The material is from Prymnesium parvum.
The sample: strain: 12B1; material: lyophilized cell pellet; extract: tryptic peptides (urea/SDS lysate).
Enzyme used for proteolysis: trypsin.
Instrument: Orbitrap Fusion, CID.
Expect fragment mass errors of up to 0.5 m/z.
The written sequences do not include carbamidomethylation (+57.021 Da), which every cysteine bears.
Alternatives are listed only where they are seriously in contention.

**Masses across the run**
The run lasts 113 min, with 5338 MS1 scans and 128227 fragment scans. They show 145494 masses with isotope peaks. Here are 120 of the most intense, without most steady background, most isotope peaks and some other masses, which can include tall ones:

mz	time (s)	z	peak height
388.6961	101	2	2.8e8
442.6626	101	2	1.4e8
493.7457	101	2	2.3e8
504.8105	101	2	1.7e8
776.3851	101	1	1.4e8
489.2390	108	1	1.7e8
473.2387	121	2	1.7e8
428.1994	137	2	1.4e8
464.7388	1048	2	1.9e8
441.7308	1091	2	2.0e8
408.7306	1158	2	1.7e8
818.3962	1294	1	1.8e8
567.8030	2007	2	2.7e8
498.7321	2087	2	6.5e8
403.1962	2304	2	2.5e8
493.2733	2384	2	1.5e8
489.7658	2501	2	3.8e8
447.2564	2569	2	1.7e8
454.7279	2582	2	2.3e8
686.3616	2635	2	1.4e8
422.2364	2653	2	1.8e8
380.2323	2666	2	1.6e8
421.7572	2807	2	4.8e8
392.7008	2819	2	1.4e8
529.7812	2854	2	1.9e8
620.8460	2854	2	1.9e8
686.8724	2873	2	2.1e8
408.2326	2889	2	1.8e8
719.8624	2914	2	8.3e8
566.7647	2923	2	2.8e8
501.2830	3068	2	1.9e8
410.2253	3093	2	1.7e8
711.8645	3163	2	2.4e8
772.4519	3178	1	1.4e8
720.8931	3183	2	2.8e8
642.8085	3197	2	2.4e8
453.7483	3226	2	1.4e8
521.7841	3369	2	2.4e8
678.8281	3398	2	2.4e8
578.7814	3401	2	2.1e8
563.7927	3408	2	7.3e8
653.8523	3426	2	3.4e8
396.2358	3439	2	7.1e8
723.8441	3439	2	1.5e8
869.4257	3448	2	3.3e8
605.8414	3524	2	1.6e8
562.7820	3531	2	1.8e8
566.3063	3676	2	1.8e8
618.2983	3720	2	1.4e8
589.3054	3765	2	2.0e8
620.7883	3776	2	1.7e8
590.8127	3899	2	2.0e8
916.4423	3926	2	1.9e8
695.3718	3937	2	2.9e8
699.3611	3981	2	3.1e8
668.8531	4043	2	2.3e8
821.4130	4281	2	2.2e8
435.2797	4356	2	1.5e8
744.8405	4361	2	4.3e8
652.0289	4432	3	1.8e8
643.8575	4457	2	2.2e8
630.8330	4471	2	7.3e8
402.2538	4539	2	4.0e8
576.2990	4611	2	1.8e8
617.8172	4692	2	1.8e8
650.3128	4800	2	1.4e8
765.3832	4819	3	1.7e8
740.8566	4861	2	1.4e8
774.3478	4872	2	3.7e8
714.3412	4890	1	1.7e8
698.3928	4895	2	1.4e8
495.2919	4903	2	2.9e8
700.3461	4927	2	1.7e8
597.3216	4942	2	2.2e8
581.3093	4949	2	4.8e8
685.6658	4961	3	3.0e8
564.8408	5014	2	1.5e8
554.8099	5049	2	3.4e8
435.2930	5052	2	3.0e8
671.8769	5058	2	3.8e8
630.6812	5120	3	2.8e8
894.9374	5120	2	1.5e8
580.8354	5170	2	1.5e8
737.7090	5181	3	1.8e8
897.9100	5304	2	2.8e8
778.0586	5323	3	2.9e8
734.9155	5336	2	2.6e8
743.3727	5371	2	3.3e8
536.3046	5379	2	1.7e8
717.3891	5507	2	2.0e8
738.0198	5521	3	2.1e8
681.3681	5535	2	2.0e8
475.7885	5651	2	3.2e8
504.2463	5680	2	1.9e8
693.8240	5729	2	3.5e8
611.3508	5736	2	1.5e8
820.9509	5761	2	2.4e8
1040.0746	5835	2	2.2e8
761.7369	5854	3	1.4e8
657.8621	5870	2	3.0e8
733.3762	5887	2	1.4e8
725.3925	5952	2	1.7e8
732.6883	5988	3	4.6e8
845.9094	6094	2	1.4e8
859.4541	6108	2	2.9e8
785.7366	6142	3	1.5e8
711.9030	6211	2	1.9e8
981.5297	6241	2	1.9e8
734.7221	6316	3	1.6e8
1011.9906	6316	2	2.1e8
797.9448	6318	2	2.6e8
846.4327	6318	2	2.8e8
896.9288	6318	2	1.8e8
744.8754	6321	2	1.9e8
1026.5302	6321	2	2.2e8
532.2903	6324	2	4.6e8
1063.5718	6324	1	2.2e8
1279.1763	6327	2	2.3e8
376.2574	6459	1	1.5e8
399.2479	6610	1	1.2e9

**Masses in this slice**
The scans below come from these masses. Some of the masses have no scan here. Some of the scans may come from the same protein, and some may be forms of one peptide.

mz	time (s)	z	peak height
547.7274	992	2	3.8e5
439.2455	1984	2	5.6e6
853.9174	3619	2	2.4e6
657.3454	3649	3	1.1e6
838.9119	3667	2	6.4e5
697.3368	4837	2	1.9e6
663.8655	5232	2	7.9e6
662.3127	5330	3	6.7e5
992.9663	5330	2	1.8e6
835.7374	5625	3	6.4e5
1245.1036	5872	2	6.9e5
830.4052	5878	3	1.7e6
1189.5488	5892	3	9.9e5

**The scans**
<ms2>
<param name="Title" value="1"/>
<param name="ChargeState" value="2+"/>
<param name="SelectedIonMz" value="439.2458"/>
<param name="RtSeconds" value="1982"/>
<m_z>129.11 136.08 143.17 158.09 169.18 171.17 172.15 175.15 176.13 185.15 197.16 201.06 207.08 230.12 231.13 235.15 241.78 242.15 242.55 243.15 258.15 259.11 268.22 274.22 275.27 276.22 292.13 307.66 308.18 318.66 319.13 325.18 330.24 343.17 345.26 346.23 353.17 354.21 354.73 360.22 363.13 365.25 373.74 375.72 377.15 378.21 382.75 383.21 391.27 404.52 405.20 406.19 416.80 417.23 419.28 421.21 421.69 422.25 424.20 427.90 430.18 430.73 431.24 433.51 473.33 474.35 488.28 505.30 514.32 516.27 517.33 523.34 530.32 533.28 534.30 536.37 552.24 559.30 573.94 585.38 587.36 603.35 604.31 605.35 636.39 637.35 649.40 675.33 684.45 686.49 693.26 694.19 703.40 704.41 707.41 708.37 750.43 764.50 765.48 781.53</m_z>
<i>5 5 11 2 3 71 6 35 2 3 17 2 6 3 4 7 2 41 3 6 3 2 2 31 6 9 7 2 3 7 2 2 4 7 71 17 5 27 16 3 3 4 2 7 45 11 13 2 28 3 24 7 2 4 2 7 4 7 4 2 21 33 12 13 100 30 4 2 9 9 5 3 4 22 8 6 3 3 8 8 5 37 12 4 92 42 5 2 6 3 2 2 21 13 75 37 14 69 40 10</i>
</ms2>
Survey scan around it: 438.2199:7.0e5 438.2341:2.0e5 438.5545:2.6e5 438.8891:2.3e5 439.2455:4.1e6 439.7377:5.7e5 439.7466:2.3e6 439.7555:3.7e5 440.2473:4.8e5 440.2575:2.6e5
Peak annotations: y4 at 473.33; y5 at 636.39; y6 at 707.41; b2 at 171.17; y3 at 345.26; y7 at 764.50; y5 13C at 637.35; b3 at 242.15; y7 13C at 765.48; y6 13C at 708.37; y1 at 175.15; prec-H2O 2+ at 430.73; y2 at 274.22; y4 13C at 474.35; y6 2+ at 354.21; b4 at 405.20; b5 at 533.28; b7 at 703.40; y7 2+ at 382.75; a2 at 143.17; b5-NH3 at 516.27; b5 13C at 534.30; b4 13C at 406.19; b6-NH3 at 587.36; immonium Y at 136.08; y1-NH3 at 158.09
Potential peptides:
1. LGAYQAVR | 0.99

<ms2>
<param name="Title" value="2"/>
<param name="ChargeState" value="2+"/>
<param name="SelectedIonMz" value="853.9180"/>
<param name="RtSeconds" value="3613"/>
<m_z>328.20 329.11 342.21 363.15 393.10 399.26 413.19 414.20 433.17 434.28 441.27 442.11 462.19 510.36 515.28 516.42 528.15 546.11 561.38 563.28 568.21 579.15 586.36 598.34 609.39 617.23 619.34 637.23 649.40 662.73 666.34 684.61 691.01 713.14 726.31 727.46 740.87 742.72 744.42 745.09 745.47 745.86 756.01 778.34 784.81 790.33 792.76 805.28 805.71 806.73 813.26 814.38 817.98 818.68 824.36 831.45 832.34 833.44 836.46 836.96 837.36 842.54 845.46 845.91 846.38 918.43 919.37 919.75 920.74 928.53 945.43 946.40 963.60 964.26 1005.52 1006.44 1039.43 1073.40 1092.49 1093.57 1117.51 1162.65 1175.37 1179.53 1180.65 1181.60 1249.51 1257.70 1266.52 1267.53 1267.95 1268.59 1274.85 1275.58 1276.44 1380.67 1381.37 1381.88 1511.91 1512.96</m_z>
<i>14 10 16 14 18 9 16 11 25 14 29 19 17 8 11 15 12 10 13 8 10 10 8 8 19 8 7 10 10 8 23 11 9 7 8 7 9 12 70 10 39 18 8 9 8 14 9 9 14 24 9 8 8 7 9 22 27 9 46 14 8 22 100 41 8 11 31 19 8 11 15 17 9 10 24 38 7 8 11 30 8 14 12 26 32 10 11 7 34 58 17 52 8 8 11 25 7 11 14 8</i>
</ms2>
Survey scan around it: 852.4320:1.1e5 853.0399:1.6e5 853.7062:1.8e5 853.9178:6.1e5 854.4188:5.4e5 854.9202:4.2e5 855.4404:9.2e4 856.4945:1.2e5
Peak annotations: y7 at 744.42; prec-NH3 2+ at 845.91; y13 at 1266.52; b4 at 441.27; y12 at 1179.53; y4 at 433.17; y10 at 1005.52; y8 at 831.45; a4 at 413.19; b10-H2O at 945.43; b3 at 328.20; b5 at 528.15; y9 at 918.43; y11 at 1092.49; b10 at 963.60; b5-H2O at 510.36; y7-H2O at 726.31; y15 2+ at 756.01; b6-NH3 at 598.34; b13-NH3 at 1257.70
Potential peptides:
1. VPMISSSSSSPTLSNGR | 0.99

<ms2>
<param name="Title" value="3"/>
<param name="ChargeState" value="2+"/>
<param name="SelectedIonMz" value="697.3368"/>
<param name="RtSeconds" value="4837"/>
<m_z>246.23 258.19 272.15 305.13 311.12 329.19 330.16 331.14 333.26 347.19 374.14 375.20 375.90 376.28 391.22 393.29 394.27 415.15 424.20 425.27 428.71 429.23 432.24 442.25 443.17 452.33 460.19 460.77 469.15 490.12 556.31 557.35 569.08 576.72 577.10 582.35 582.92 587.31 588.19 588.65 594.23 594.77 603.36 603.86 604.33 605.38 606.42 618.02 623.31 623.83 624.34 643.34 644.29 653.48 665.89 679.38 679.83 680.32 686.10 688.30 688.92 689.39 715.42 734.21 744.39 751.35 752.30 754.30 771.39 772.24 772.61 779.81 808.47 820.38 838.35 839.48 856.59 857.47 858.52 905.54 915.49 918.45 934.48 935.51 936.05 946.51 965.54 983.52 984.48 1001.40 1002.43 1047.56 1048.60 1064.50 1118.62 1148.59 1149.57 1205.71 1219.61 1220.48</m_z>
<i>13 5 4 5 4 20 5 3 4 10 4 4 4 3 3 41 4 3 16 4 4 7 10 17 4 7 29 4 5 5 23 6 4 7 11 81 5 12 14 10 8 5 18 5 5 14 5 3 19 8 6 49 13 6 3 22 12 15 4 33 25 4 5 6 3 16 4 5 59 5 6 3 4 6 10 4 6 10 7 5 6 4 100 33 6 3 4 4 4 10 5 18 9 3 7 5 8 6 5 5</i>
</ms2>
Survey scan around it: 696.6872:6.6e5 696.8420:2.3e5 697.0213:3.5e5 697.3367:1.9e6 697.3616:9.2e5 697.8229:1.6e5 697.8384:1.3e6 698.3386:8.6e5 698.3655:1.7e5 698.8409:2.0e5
Peak annotations: y7 at 934.48; y6 at 771.39; y5 at 643.34; y3 at 393.29; y7 13C at 935.51; prec-H2O 2+ at 688.30; b5 at 460.19; y4 at 556.31; b4-H2O at 329.19; b6 at 623.31; y8 at 1047.56; y10 2+ at 603.36; b5-H2O at 442.25; b7 at 751.35; b6-H2O at 605.38; y5 13C at 644.29; y2 at 246.23; b9 at 1001.40; b8 at 838.35; b4 at 347.19; a5 at 432.24; y8 13C at 1048.60; y9 at 1118.62; b8-H2O at 820.38; y10 at 1205.71; y4 13C at 557.35; b3-H2O at 258.19; y6 13C at 772.24; b9 13C at 1002.43; b11 at 1219.61; b10 at 1148.59; b6-H2O 13C at 606.42; b5-H2O 13C at 443.17; b9-H2O at 983.52; b8 13C at 839.48; y3 13C at 394.27; b7 13C at 752.30
Potential peptides:
1. STSALYQSYFAR | 0.99

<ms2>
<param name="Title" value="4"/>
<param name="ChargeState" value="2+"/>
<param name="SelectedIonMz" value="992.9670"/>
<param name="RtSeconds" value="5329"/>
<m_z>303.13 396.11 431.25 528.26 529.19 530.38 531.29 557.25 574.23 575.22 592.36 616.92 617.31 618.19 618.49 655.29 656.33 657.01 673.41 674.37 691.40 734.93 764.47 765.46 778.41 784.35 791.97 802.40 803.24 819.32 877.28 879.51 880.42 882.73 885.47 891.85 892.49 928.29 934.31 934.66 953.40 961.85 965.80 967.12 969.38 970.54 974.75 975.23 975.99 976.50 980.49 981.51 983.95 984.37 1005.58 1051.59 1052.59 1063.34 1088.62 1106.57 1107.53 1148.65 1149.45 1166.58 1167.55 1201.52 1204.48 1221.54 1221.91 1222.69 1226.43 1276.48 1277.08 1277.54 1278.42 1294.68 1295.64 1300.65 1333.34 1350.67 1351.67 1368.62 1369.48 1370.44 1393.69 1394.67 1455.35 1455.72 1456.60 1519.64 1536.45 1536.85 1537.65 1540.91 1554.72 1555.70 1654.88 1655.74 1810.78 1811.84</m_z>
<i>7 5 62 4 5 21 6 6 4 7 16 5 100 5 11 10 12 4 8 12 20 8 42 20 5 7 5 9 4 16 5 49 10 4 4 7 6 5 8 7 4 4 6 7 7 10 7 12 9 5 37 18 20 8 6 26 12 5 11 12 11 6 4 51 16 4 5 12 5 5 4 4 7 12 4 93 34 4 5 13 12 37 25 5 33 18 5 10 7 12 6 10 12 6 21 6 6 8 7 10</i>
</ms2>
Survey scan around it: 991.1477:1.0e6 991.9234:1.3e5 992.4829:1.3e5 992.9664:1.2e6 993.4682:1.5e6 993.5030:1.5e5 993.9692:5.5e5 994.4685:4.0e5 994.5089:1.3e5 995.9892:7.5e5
Peak annotations: y5 at 617.31; y11 at 1294.68; y3 at 431.25; y10 at 1166.58; y7 at 879.51; y6 at 764.47; y8 at 980.49; b12 at 1368.62; y11 13C at 1295.64; y12 at 1393.69; y9 at 1051.59; b12 13C at 1369.48; b14 at 1554.72; y4 at 530.38; b6 at 691.40; prec-H2O 2+ at 983.95; y6 13C at 765.46; y8 13C at 981.51; y12 13C at 1394.67; b5 at 592.36; b7 at 819.32; y10 13C at 1167.55; b12-H2O at 1350.67; y9 13C at 1052.59; b11 at 1221.54; b12-H2O 13C at 1351.67; b6-NH3 at 674.37; y11-NH3 at 1277.54; b10 at 1106.57; b14-NH3 at 1537.65; b10-H2O at 1088.62; b16 13C at 1811.84; y7 13C at 880.42; b13 at 1455.72; b7-NH3 at 802.40; b6-H2O at 673.41; b16 at 1810.78; b5-NH3 at 575.22; b13 13C at 1456.60; y4 13C at 531.29; b14 13C at 1555.70; y13 at 1540.91; b9 at 1005.58; y10-H2O at 1148.65; b11-NH3 at 1204.48; y5 13C at 618.19; b5-H2O at 574.23; y11-NH3 13C at 1278.42; b7-NH3 13C at 803.24
Potential peptides:
1. TTQNFVQDATDFSVQQR | 0.99

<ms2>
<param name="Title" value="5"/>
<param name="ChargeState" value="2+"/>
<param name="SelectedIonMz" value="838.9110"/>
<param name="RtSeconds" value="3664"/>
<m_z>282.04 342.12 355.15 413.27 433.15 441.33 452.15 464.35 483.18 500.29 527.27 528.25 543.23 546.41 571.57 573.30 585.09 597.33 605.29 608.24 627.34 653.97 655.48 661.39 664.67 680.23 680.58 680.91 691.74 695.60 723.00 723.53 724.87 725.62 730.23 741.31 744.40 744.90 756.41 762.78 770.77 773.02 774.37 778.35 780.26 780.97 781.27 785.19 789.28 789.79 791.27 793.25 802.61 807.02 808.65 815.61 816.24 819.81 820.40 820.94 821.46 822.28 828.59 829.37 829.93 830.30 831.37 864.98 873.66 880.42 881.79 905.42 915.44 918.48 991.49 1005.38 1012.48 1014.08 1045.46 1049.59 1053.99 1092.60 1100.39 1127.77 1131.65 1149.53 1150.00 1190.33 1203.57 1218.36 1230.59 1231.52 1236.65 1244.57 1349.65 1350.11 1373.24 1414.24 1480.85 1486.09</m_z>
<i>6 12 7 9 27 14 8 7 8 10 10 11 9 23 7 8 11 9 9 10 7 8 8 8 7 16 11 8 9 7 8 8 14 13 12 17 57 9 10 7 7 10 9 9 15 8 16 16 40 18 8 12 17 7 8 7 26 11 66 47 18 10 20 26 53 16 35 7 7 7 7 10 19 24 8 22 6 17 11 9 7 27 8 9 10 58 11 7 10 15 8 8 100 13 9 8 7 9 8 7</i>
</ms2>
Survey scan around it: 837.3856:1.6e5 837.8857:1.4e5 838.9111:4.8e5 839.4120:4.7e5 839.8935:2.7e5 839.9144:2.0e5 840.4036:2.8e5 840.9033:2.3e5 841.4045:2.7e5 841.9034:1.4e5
Peak annotations: y13 at 1236.65; y12 at 1149.53; y7 at 744.40; prec-H2O 2+ at 829.93; y16 2+ at 789.28; y8 at 831.37; y11 at 1092.60; y4 at 433.15; y9 at 918.48; y5 at 546.41; y10 at 1005.38; b10-H2O at 915.44; b8-H2O or y15 2+ at 741.31; b4 at 441.33; b13 at 1244.57; b5 at 528.25; b12 at 1131.65; a5 at 500.29; a4 at 413.27; y14 at 1349.65; y15 at 1480.85; b11-H2O at 1012.48
Potential peptides:
1. VPMISGSSSSPTLSNGR | 0.99

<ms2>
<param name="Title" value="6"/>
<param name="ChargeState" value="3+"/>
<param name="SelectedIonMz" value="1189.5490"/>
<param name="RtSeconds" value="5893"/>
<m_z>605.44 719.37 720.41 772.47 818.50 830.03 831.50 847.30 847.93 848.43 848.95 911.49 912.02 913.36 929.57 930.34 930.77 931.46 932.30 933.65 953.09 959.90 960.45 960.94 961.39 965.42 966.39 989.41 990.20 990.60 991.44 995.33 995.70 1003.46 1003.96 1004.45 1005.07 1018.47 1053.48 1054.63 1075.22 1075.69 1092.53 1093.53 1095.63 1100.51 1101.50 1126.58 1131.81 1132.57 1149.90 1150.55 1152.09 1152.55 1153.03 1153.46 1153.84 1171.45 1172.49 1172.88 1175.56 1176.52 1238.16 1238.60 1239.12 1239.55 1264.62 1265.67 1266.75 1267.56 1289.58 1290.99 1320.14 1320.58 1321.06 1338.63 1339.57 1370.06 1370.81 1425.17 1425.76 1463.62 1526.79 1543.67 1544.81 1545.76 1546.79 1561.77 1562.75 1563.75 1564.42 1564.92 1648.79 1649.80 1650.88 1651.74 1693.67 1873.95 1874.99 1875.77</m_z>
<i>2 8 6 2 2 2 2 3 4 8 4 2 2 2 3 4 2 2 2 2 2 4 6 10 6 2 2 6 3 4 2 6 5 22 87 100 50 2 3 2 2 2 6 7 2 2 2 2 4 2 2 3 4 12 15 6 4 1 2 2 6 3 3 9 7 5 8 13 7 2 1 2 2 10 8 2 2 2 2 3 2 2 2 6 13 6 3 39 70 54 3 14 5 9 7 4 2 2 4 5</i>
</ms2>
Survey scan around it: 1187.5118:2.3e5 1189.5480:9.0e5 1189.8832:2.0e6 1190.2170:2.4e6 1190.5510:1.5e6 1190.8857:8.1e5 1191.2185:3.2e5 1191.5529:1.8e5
Peak annotations: b15 or b28 2+ at 1561.77; y17 2+ at 1003.46; b15-NH3 at 1544.81; y11-H2O at 1320.58; b12 at 1264.62; y6 at 719.37; b15-NH3 13C at 1545.76; y9 at 989.41; b10 at 1092.53; y10 at 1175.56; b16 at 1648.79; y16 2+ at 959.90; y20 2+ at 1152.09; y22 2+ at 1238.16; y10 13C at 1176.52; b9 at 929.57; y14 at 1693.67; y5 at 605.44
Potential peptides:
1. ILQASTSEVYGDPTVSPQPEEYWGNVNCNGVR | 0.99

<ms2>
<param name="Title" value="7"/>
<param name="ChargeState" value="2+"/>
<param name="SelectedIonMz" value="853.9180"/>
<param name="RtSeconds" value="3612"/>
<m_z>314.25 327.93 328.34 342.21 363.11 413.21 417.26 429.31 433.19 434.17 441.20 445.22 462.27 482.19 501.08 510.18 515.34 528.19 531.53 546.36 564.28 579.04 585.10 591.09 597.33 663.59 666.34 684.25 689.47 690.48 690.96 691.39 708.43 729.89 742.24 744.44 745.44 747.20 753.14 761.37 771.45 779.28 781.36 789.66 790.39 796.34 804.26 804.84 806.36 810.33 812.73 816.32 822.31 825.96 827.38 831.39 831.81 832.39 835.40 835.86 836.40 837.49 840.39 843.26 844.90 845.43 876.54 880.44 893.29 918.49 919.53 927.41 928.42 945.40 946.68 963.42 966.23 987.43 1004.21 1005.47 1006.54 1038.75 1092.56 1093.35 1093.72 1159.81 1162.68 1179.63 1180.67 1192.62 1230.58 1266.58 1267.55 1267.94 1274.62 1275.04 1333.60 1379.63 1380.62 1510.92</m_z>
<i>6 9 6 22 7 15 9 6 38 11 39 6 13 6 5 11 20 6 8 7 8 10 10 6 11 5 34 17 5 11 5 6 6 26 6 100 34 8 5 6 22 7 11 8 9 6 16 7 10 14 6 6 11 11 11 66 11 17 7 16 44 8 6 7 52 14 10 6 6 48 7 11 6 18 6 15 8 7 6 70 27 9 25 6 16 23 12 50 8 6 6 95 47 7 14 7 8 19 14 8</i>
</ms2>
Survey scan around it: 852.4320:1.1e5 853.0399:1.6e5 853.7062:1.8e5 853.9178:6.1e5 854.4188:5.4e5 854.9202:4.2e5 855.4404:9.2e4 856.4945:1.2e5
Same precursor as scan 2 and at about the same time. Shared peaks include scan 2's y4, y7, y8, y9, y10, y11, y12 and y13.
Peak annotations: y7 at 744.44; y13 at 1266.58; y10 at 1005.47; y8 at 831.39; prec-H2O 2+ at 844.90; y12 at 1179.63; y9 at 918.49; y13 13C at 1267.55; b4 at 441.20; y4 at 433.19; y7 13C at 745.44; y10 13C at 1006.54; y11 at 1092.56; b8-H2O at 771.45; y14 at 1379.63; b10-H2O at 945.40; b7-H2O at 684.25; b10 at 963.42; a4 at 413.21; y14 13C at 1380.62; b13 at 1274.62; b6-H2O at 597.33; b5-H2O at 510.18; y14 2+ at 690.48; y4 13C at 434.17; b9 at 876.54; y12 13C at 1180.67; a14 at 1333.60; y9 13C at 919.53; y5 at 546.36; y10-H2O at 987.43; a8 at 761.37
Potential peptides:
1. VPMISSSSSSPTLSNGR | 0.99

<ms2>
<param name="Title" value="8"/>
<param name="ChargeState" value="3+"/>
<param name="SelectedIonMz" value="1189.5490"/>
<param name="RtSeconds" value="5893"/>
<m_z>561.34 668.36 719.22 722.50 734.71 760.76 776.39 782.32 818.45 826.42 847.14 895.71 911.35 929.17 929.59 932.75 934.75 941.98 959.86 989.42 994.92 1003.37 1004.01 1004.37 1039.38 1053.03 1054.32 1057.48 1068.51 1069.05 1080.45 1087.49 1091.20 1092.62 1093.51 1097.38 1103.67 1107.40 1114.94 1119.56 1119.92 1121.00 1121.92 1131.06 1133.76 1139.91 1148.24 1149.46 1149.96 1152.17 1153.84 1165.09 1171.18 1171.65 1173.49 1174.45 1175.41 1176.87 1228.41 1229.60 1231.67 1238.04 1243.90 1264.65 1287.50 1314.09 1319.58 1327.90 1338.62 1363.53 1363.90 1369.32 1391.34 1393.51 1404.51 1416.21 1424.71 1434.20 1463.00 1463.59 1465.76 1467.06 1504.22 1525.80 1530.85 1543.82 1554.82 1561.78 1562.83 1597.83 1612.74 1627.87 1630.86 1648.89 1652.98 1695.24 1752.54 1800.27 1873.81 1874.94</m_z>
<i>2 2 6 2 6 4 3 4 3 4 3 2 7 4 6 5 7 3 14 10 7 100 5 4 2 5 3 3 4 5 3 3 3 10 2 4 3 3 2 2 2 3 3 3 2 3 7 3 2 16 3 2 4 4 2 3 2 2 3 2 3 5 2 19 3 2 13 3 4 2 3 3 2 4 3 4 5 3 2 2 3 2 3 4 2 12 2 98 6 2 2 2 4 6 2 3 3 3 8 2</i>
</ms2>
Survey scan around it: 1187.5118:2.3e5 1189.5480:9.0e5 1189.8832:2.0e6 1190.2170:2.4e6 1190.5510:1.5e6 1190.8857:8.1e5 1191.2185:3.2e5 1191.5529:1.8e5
The same precursor as scan 6 and at about the same time. The peaks in common include scan 6's b10, b12, b16, y6, y9, y16 2+, y17 2+ and y20 2+.
Peak annotations: y17 2+ at 1003.37; b15 or b28 2+ at 1561.78; b12 at 1264.65; y20 2+ at 1152.17; y16 2+ at 959.86; y23 2+ at 1319.58; b15-H2O at 1543.82; b10 at 1092.62; y9 at 989.42; b18 at 1873.81; b9 at 929.59; y6 at 719.22; b16 at 1648.89; y18 2+ at 1053.03; y11 at 1338.62; y24 2+ at 1369.32; y7 at 818.45; y19 2+ at 1103.67; b18 13C at 1874.94; b10 13C at 1093.51
Potential peptides:
1. ILQASTSEVYGDPTVSPQPEEYWGNVNCNGVR | 0.99

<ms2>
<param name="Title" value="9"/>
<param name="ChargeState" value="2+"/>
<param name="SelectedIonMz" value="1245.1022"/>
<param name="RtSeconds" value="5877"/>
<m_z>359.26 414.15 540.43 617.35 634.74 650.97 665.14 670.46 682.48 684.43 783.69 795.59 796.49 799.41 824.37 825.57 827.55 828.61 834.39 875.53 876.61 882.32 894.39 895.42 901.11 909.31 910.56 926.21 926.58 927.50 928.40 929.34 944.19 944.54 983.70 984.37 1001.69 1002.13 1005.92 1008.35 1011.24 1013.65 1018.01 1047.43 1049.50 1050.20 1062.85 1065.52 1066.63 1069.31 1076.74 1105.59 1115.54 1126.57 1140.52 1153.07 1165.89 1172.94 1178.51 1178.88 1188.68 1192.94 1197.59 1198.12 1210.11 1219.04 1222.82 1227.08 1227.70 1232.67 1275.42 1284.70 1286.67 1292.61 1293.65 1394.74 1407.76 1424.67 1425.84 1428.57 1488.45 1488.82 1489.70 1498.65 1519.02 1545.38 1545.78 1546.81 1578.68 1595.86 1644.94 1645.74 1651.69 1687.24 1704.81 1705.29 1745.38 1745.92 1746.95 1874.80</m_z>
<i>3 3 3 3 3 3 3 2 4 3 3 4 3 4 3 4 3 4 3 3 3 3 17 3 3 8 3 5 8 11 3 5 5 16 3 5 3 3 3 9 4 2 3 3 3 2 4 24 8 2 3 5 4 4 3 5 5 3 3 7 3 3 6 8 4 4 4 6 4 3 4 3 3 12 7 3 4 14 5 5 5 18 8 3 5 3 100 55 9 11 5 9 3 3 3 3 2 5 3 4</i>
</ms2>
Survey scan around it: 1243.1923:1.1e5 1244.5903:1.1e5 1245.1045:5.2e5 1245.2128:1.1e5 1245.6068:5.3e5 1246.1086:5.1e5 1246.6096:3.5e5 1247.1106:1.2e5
Peak annotations: y14 at 1545.78; y14 13C at 1546.81; y9 at 1065.52; y13 at 1488.82; y7 at 894.39; b8 at 944.54; b13 at 1424.67; y11 at 1292.61; b8-NH3 at 927.50; b15 at 1595.86; b15-NH3 at 1578.68; y8 at 1008.35; y9 13C at 1066.63; y13 13C at 1489.70; b8-H2O at 926.58; b11 at 1197.59; y16 at 1745.92; b9-NH3 at 984.37; b13 13C at 1425.84; y15 at 1644.94; b13-NH3 at 1407.76; b3 at 359.26; y7 13C at 895.42; y9-H2O at 1047.43; y10 at 1178.51; y16 13C at 1746.95; b8-NH3 13C at 928.40
Potential peptides:
1. LMNQEQTVGPVNIGNPCEFTIK | 0.99

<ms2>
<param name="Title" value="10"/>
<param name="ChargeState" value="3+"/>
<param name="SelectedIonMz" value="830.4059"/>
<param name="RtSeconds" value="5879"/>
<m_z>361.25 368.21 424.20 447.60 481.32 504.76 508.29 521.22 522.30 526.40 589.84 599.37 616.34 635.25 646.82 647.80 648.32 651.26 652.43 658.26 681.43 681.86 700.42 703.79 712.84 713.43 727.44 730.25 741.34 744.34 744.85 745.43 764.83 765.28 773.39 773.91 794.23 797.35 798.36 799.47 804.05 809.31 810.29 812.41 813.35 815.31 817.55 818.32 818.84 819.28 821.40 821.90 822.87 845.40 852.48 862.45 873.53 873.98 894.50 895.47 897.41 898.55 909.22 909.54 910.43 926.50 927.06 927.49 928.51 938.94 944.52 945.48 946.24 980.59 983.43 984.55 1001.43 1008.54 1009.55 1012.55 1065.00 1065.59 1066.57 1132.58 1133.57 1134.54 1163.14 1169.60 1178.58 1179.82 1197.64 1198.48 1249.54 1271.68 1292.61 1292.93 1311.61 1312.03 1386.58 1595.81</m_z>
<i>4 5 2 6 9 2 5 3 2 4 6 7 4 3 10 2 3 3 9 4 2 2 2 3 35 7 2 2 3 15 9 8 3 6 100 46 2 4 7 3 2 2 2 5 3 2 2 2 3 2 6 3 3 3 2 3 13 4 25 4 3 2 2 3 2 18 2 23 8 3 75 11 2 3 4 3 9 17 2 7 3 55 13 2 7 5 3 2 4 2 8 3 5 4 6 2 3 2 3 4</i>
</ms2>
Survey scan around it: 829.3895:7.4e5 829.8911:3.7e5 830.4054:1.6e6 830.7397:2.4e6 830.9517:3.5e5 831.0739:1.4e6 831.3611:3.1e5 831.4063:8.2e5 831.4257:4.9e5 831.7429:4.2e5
The same neutral mass as scan 9, at another charge and at about the same time. Shared peaks include that scan's b8, b11, b15, y7, y8, y9, y10 and y11.
Peak annotations: y14 2+ at 773.39; b8 at 944.52; y9 at 1065.59; b13 2+ at 712.84; y7 at 894.50; b8-H2O at 926.50; y8 at 1008.54; b6 at 744.34; y9 13C at 1066.57; y16 2+ at 873.53; b8 13C at 945.48; y11 2+ at 646.82; b9 at 1001.43; y13 2+ at 744.85; b11 at 1197.64; y11 at 1292.61; y4 at 508.29; y10 at 1178.58; y7 13C at 895.47; y3 at 361.25; y6 at 797.35; b15 at 1595.81; b5 at 616.34; b7 at 845.40; b19 2+ at 1065.00; b12 at 1311.61; b11 13C at 1198.48; y8 13C at 1009.55
Potential peptides:
1. LMNQEQTVGPVNIGNPCEFTIK | 0.99

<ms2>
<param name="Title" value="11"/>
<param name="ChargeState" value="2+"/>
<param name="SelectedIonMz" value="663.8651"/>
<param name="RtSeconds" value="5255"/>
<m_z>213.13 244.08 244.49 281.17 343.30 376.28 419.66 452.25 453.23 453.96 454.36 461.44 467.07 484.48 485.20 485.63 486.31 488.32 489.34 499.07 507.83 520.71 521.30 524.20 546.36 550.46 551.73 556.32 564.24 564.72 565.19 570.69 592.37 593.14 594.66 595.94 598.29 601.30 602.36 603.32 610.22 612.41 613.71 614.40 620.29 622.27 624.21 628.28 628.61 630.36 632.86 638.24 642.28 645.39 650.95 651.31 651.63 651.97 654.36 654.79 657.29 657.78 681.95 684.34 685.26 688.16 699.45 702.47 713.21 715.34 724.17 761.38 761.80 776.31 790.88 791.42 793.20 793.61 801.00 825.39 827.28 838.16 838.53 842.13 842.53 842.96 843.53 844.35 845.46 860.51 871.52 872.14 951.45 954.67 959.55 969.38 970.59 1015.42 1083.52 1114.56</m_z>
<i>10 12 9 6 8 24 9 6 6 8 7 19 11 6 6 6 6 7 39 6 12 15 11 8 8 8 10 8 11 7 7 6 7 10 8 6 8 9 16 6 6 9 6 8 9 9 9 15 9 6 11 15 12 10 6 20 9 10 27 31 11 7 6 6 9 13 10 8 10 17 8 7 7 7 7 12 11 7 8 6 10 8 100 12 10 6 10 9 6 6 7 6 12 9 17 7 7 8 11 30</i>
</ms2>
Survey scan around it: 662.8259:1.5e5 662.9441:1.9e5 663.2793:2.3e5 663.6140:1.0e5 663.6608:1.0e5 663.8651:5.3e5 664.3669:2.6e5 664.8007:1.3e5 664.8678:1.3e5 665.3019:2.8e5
Peak annotations: y8 at 838.53; b4 at 489.34; prec-H2O 2+ at 654.79; y10 at 1114.56; b3 at 376.28; a4 at 461.44; y6 at 628.28; y9 at 951.45; y2 at 244.08; b10 at 1083.52; b6 at 699.45; b2 at 213.13; y8 2+ at 419.66; y6-H2O at 610.22
Potential peptides:
1. IVYLPLPGDDPK | 0.90

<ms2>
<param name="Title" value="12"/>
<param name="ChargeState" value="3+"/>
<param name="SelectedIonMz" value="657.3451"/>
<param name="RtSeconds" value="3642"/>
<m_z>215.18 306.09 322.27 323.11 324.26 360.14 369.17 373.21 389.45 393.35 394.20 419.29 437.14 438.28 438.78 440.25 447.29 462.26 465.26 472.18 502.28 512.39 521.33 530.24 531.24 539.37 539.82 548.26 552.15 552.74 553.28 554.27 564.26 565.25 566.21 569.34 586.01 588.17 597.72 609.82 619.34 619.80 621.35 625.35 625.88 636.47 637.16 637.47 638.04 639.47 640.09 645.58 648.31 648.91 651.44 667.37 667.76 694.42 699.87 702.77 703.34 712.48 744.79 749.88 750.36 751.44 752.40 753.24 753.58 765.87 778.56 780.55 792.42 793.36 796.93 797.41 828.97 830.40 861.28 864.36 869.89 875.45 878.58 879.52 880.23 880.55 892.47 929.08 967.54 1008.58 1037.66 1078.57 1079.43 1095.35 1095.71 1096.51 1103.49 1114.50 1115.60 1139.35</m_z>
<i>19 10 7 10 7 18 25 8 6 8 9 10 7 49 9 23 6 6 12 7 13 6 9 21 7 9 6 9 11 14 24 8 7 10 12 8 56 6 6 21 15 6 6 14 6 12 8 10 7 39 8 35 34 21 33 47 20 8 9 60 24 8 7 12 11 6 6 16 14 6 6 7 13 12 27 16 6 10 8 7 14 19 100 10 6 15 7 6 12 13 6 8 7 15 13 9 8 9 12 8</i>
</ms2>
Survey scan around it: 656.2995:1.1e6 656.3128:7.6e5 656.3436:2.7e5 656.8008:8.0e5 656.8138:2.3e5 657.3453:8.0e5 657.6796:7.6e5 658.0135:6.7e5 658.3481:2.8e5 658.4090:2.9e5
Peak annotations: y16 2+ at 878.58; y13 2+ at 702.77; y16 3+ at 586.01; y8 2+ at 438.28; y12 2+ at 667.37; b12 2+ at 645.58; prec-H2O 3+ at 651.44; y15 2+ at 796.93; y3 at 369.17; y5 at 553.28; y4 at 440.25; y11 2+ at 609.82; b2 at 215.18; y8 at 875.45; b3-H2O at 360.14; y14 2+ at 753.58; y10 2+ at 552.74; y9 2+ at 502.28; b15-H2O 2+ at 792.42; b9 at 967.54; b5 at 566.21; b12-H2O 2+ at 636.47; b4 at 465.26; b10-H2O 2+ at 539.37; b10 2+ or b5-H2O at 548.26; y5 13C at 554.27; b14 2+ at 765.87; b7 at 752.40; y17 2+ at 929.08
Potential peptides:
1. LTYSTADNTKPPQLAPPR | 0.99

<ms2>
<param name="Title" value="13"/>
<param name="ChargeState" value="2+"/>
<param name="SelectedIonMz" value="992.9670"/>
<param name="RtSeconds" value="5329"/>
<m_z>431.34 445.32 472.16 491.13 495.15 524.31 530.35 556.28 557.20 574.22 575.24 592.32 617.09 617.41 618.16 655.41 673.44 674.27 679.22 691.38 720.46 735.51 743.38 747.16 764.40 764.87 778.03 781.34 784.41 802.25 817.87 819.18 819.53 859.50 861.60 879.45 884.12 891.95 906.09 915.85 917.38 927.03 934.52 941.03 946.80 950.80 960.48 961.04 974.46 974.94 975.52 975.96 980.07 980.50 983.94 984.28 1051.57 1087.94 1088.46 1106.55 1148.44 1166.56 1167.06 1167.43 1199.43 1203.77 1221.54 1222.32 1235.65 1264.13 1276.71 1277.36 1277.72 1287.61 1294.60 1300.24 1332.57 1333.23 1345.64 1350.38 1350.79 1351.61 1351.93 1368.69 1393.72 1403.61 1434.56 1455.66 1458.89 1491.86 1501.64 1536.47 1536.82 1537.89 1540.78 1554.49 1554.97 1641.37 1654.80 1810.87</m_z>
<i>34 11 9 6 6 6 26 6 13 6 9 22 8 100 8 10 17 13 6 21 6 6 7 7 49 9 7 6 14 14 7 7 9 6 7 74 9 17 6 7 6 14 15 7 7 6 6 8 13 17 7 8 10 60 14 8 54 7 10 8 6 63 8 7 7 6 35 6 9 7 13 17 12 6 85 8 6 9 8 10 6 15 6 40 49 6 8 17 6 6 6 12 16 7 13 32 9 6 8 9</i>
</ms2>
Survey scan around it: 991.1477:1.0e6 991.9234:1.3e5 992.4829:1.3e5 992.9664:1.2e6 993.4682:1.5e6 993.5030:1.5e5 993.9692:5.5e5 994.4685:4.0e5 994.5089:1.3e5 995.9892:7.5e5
Same precursor as scan 4 and at about the same time. Recurring here: scan 4's y6, y7, y8, y9, y10, y11, y12 and y13.
Peak annotations: y5 at 617.41; y11 at 1294.60; y7 at 879.45; y10 at 1166.56; y8 at 980.50; y9 at 1051.57; y6 at 764.40; y12 at 1393.72; b12 at 1368.69; b11 at 1221.54; y3 at 431.34; y4 at 530.35; b5 at 592.32; b6 at 691.38; b13 at 1455.66; y15 2+ at 891.95; b6-H2O at 673.44; b14-H2O at 1536.82; b8 at 934.52; b12-NH3 at 1351.61; prec-H2O 2+ at 983.94; y11-H2O at 1276.71; y13 at 1540.78; b4 at 445.32; b10-H2O at 1088.46; b7 at 819.53; b5-NH3 at 575.24; b16 at 1810.87; b10 at 1106.55; y14 at 1654.80; b14-H2O 13C at 1537.89; b8-NH3 at 917.38; b5-H2O at 574.22
Potential peptides:
1. TTQNFVQDATDFSVQQR | 0.99

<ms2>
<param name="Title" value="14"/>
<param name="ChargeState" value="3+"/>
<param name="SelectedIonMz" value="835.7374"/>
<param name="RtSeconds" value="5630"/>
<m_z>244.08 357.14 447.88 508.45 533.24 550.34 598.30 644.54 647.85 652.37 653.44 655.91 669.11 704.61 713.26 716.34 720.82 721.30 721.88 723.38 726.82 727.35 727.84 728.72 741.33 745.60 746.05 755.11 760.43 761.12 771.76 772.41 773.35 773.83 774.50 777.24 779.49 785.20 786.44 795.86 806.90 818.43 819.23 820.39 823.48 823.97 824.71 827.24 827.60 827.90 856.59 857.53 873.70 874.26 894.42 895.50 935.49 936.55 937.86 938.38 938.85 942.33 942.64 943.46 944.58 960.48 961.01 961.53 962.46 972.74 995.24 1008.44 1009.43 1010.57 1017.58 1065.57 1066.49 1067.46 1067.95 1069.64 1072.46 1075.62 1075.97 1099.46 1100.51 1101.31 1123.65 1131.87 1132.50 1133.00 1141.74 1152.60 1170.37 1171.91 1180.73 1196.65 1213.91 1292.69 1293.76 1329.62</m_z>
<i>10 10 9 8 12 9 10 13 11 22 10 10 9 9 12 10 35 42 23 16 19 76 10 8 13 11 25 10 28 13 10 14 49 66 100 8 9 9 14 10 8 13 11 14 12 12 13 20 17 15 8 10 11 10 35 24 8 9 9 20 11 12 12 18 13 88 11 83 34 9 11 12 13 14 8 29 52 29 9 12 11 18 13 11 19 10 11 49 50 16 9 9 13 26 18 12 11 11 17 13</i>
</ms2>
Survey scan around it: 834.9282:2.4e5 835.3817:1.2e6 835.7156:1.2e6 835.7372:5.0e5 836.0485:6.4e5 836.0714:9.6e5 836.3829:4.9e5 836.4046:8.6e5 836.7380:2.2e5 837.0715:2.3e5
Against scan 10, this peptide measures about 15.99 Da heavier. Recurring here: that scan's y4, y7, y8, y9, y11, y14 2+ and y16 2+. Moved by the same mass, divided by the ion's charge: that scan's b6 to 760.43, b8 to 960.48, b9 to 1017.58, b13 2+ to 721.30.
Peak annotations: b8 at 960.48; y14 2+ at 773.83; y19 2+ at 1066.49; b13 2+ at 721.30; y7 at 894.42; y9 at 1065.57; b6 at 760.43; y7 13C at 895.50; b8-NH3 at 943.46; b8-NH3 13C at 944.58; y21 2+ at 1196.65; y8 at 1008.44; y16 2+ at 873.70; y11 at 1292.69; y17 2+ at 937.86; b9 at 1017.58; y4 at 508.45
Potential peptides:
1. LM[Oxidation]NQEQTVGPVNIGNPCEFTIK | 0.90

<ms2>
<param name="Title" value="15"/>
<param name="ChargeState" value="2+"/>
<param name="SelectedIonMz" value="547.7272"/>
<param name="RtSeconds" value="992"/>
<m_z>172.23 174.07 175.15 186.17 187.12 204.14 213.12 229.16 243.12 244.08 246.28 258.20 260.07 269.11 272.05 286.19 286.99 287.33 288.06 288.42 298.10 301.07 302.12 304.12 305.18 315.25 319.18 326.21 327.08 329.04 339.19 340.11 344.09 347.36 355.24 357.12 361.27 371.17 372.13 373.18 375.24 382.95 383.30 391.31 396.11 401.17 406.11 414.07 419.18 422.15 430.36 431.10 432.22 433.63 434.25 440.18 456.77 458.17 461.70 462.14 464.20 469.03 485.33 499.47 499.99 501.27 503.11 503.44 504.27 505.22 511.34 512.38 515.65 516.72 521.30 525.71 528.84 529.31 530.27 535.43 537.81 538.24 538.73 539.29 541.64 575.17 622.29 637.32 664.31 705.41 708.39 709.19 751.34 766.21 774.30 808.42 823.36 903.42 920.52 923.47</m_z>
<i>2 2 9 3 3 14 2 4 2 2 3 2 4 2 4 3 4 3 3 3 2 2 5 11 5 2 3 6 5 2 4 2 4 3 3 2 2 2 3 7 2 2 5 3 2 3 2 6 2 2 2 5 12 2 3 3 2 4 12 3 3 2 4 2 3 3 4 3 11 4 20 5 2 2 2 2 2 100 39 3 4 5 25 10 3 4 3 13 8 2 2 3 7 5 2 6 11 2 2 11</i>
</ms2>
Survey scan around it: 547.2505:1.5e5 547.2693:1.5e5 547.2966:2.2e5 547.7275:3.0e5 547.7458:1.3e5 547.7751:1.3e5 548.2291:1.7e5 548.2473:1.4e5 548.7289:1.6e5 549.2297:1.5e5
Peak annotations: prec-H2O 2+ at 538.73; y2 at 304.12; y8 at 923.47; y4 at 504.27; y1 at 175.15; y5 at 664.31; y6 at 751.34; y7 at 808.42; b5 at 431.10; b4 at 344.09; y4 13C at 505.22; y2-H2O at 286.19
Potential peptides:
1. GNDGSCSLER | 0.99

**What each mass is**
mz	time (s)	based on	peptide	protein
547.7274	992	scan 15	GNDGSCSLER	Receptor ligand binding region domain-containing protein (A0AB34JJQ2)
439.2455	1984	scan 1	LGAYQAVR	Receptor ligand binding region domain-containing protein (A0AB34JJQ2)
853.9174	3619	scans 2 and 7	VPMISSSSSSPTLSNGR	Receptor ligand binding region domain-containing protein (A0AB34JJQ2)
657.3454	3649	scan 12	LTYSTADNTKPPQLAPPR	Receptor ligand binding region domain-containing protein (A0AB34JJQ2)
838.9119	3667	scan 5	VPMISGSSSSPTLSNGR	Receptor ligand binding region domain-containing protein (A0AB34JJQ2)
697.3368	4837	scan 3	STSALYQSYFAR	Receptor ligand binding region domain-containing protein (A0AB34JJQ2)
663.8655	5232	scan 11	IVYLPLPGDDPK	NAD-dependent epimerase/dehydratase domain-containing protein (A0AB34J0P3)
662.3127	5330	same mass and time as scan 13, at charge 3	TTQNFVQDATDFSVQQR	Receptor ligand binding region domain-containing protein (A0AB34JJQ2)
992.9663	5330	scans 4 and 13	TTQNFVQDATDFSVQQR	Receptor ligand binding region domain-containing protein (A0AB34JJQ2)
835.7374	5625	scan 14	LM[Oxidation]NQEQTVGPVNIGNPCEFTIK	NAD-dependent epimerase/dehydratase domain-containing protein (A0AB34J0P3)
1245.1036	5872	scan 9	LMNQEQTVGPVNIGNPCEFTIK	NAD-dependent epimerase/dehydratase domain-containing protein (A0AB34J0P3)
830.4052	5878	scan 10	LMNQEQTVGPVNIGNPCEFTIK	NAD-dependent epimerase/dehydratase domain-containing protein (A0AB34J0P3)
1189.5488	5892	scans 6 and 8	ILQASTSEVYGDPTVSPQPEEYWGNVNCNGVR	NAD-dependent epimerase/dehydratase domain-containing protein (A0AB34J0P3)

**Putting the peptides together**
- Scans 1, 2, 3, 4, 5, 7, 12, 13 and 15: 7 peptides of Receptor ligand binding region domain-containing protein (AB1Y20_022496, A0AB34JJQ2). These scans cover residues 19-26, 178-194, 271-282, 291-300, 446-463, 573-589 and 1046-1062 of its 2678 residues.
- Scans 6, 8, 9, 10, 11 and 14: 3 peptides of NAD-dependent epimerase/dehydratase domain-containing protein (AB1Y20_006443, A0AB34J0P3). These scans cover residues 119-150, 234-255 and 271-282 of its 347 residues.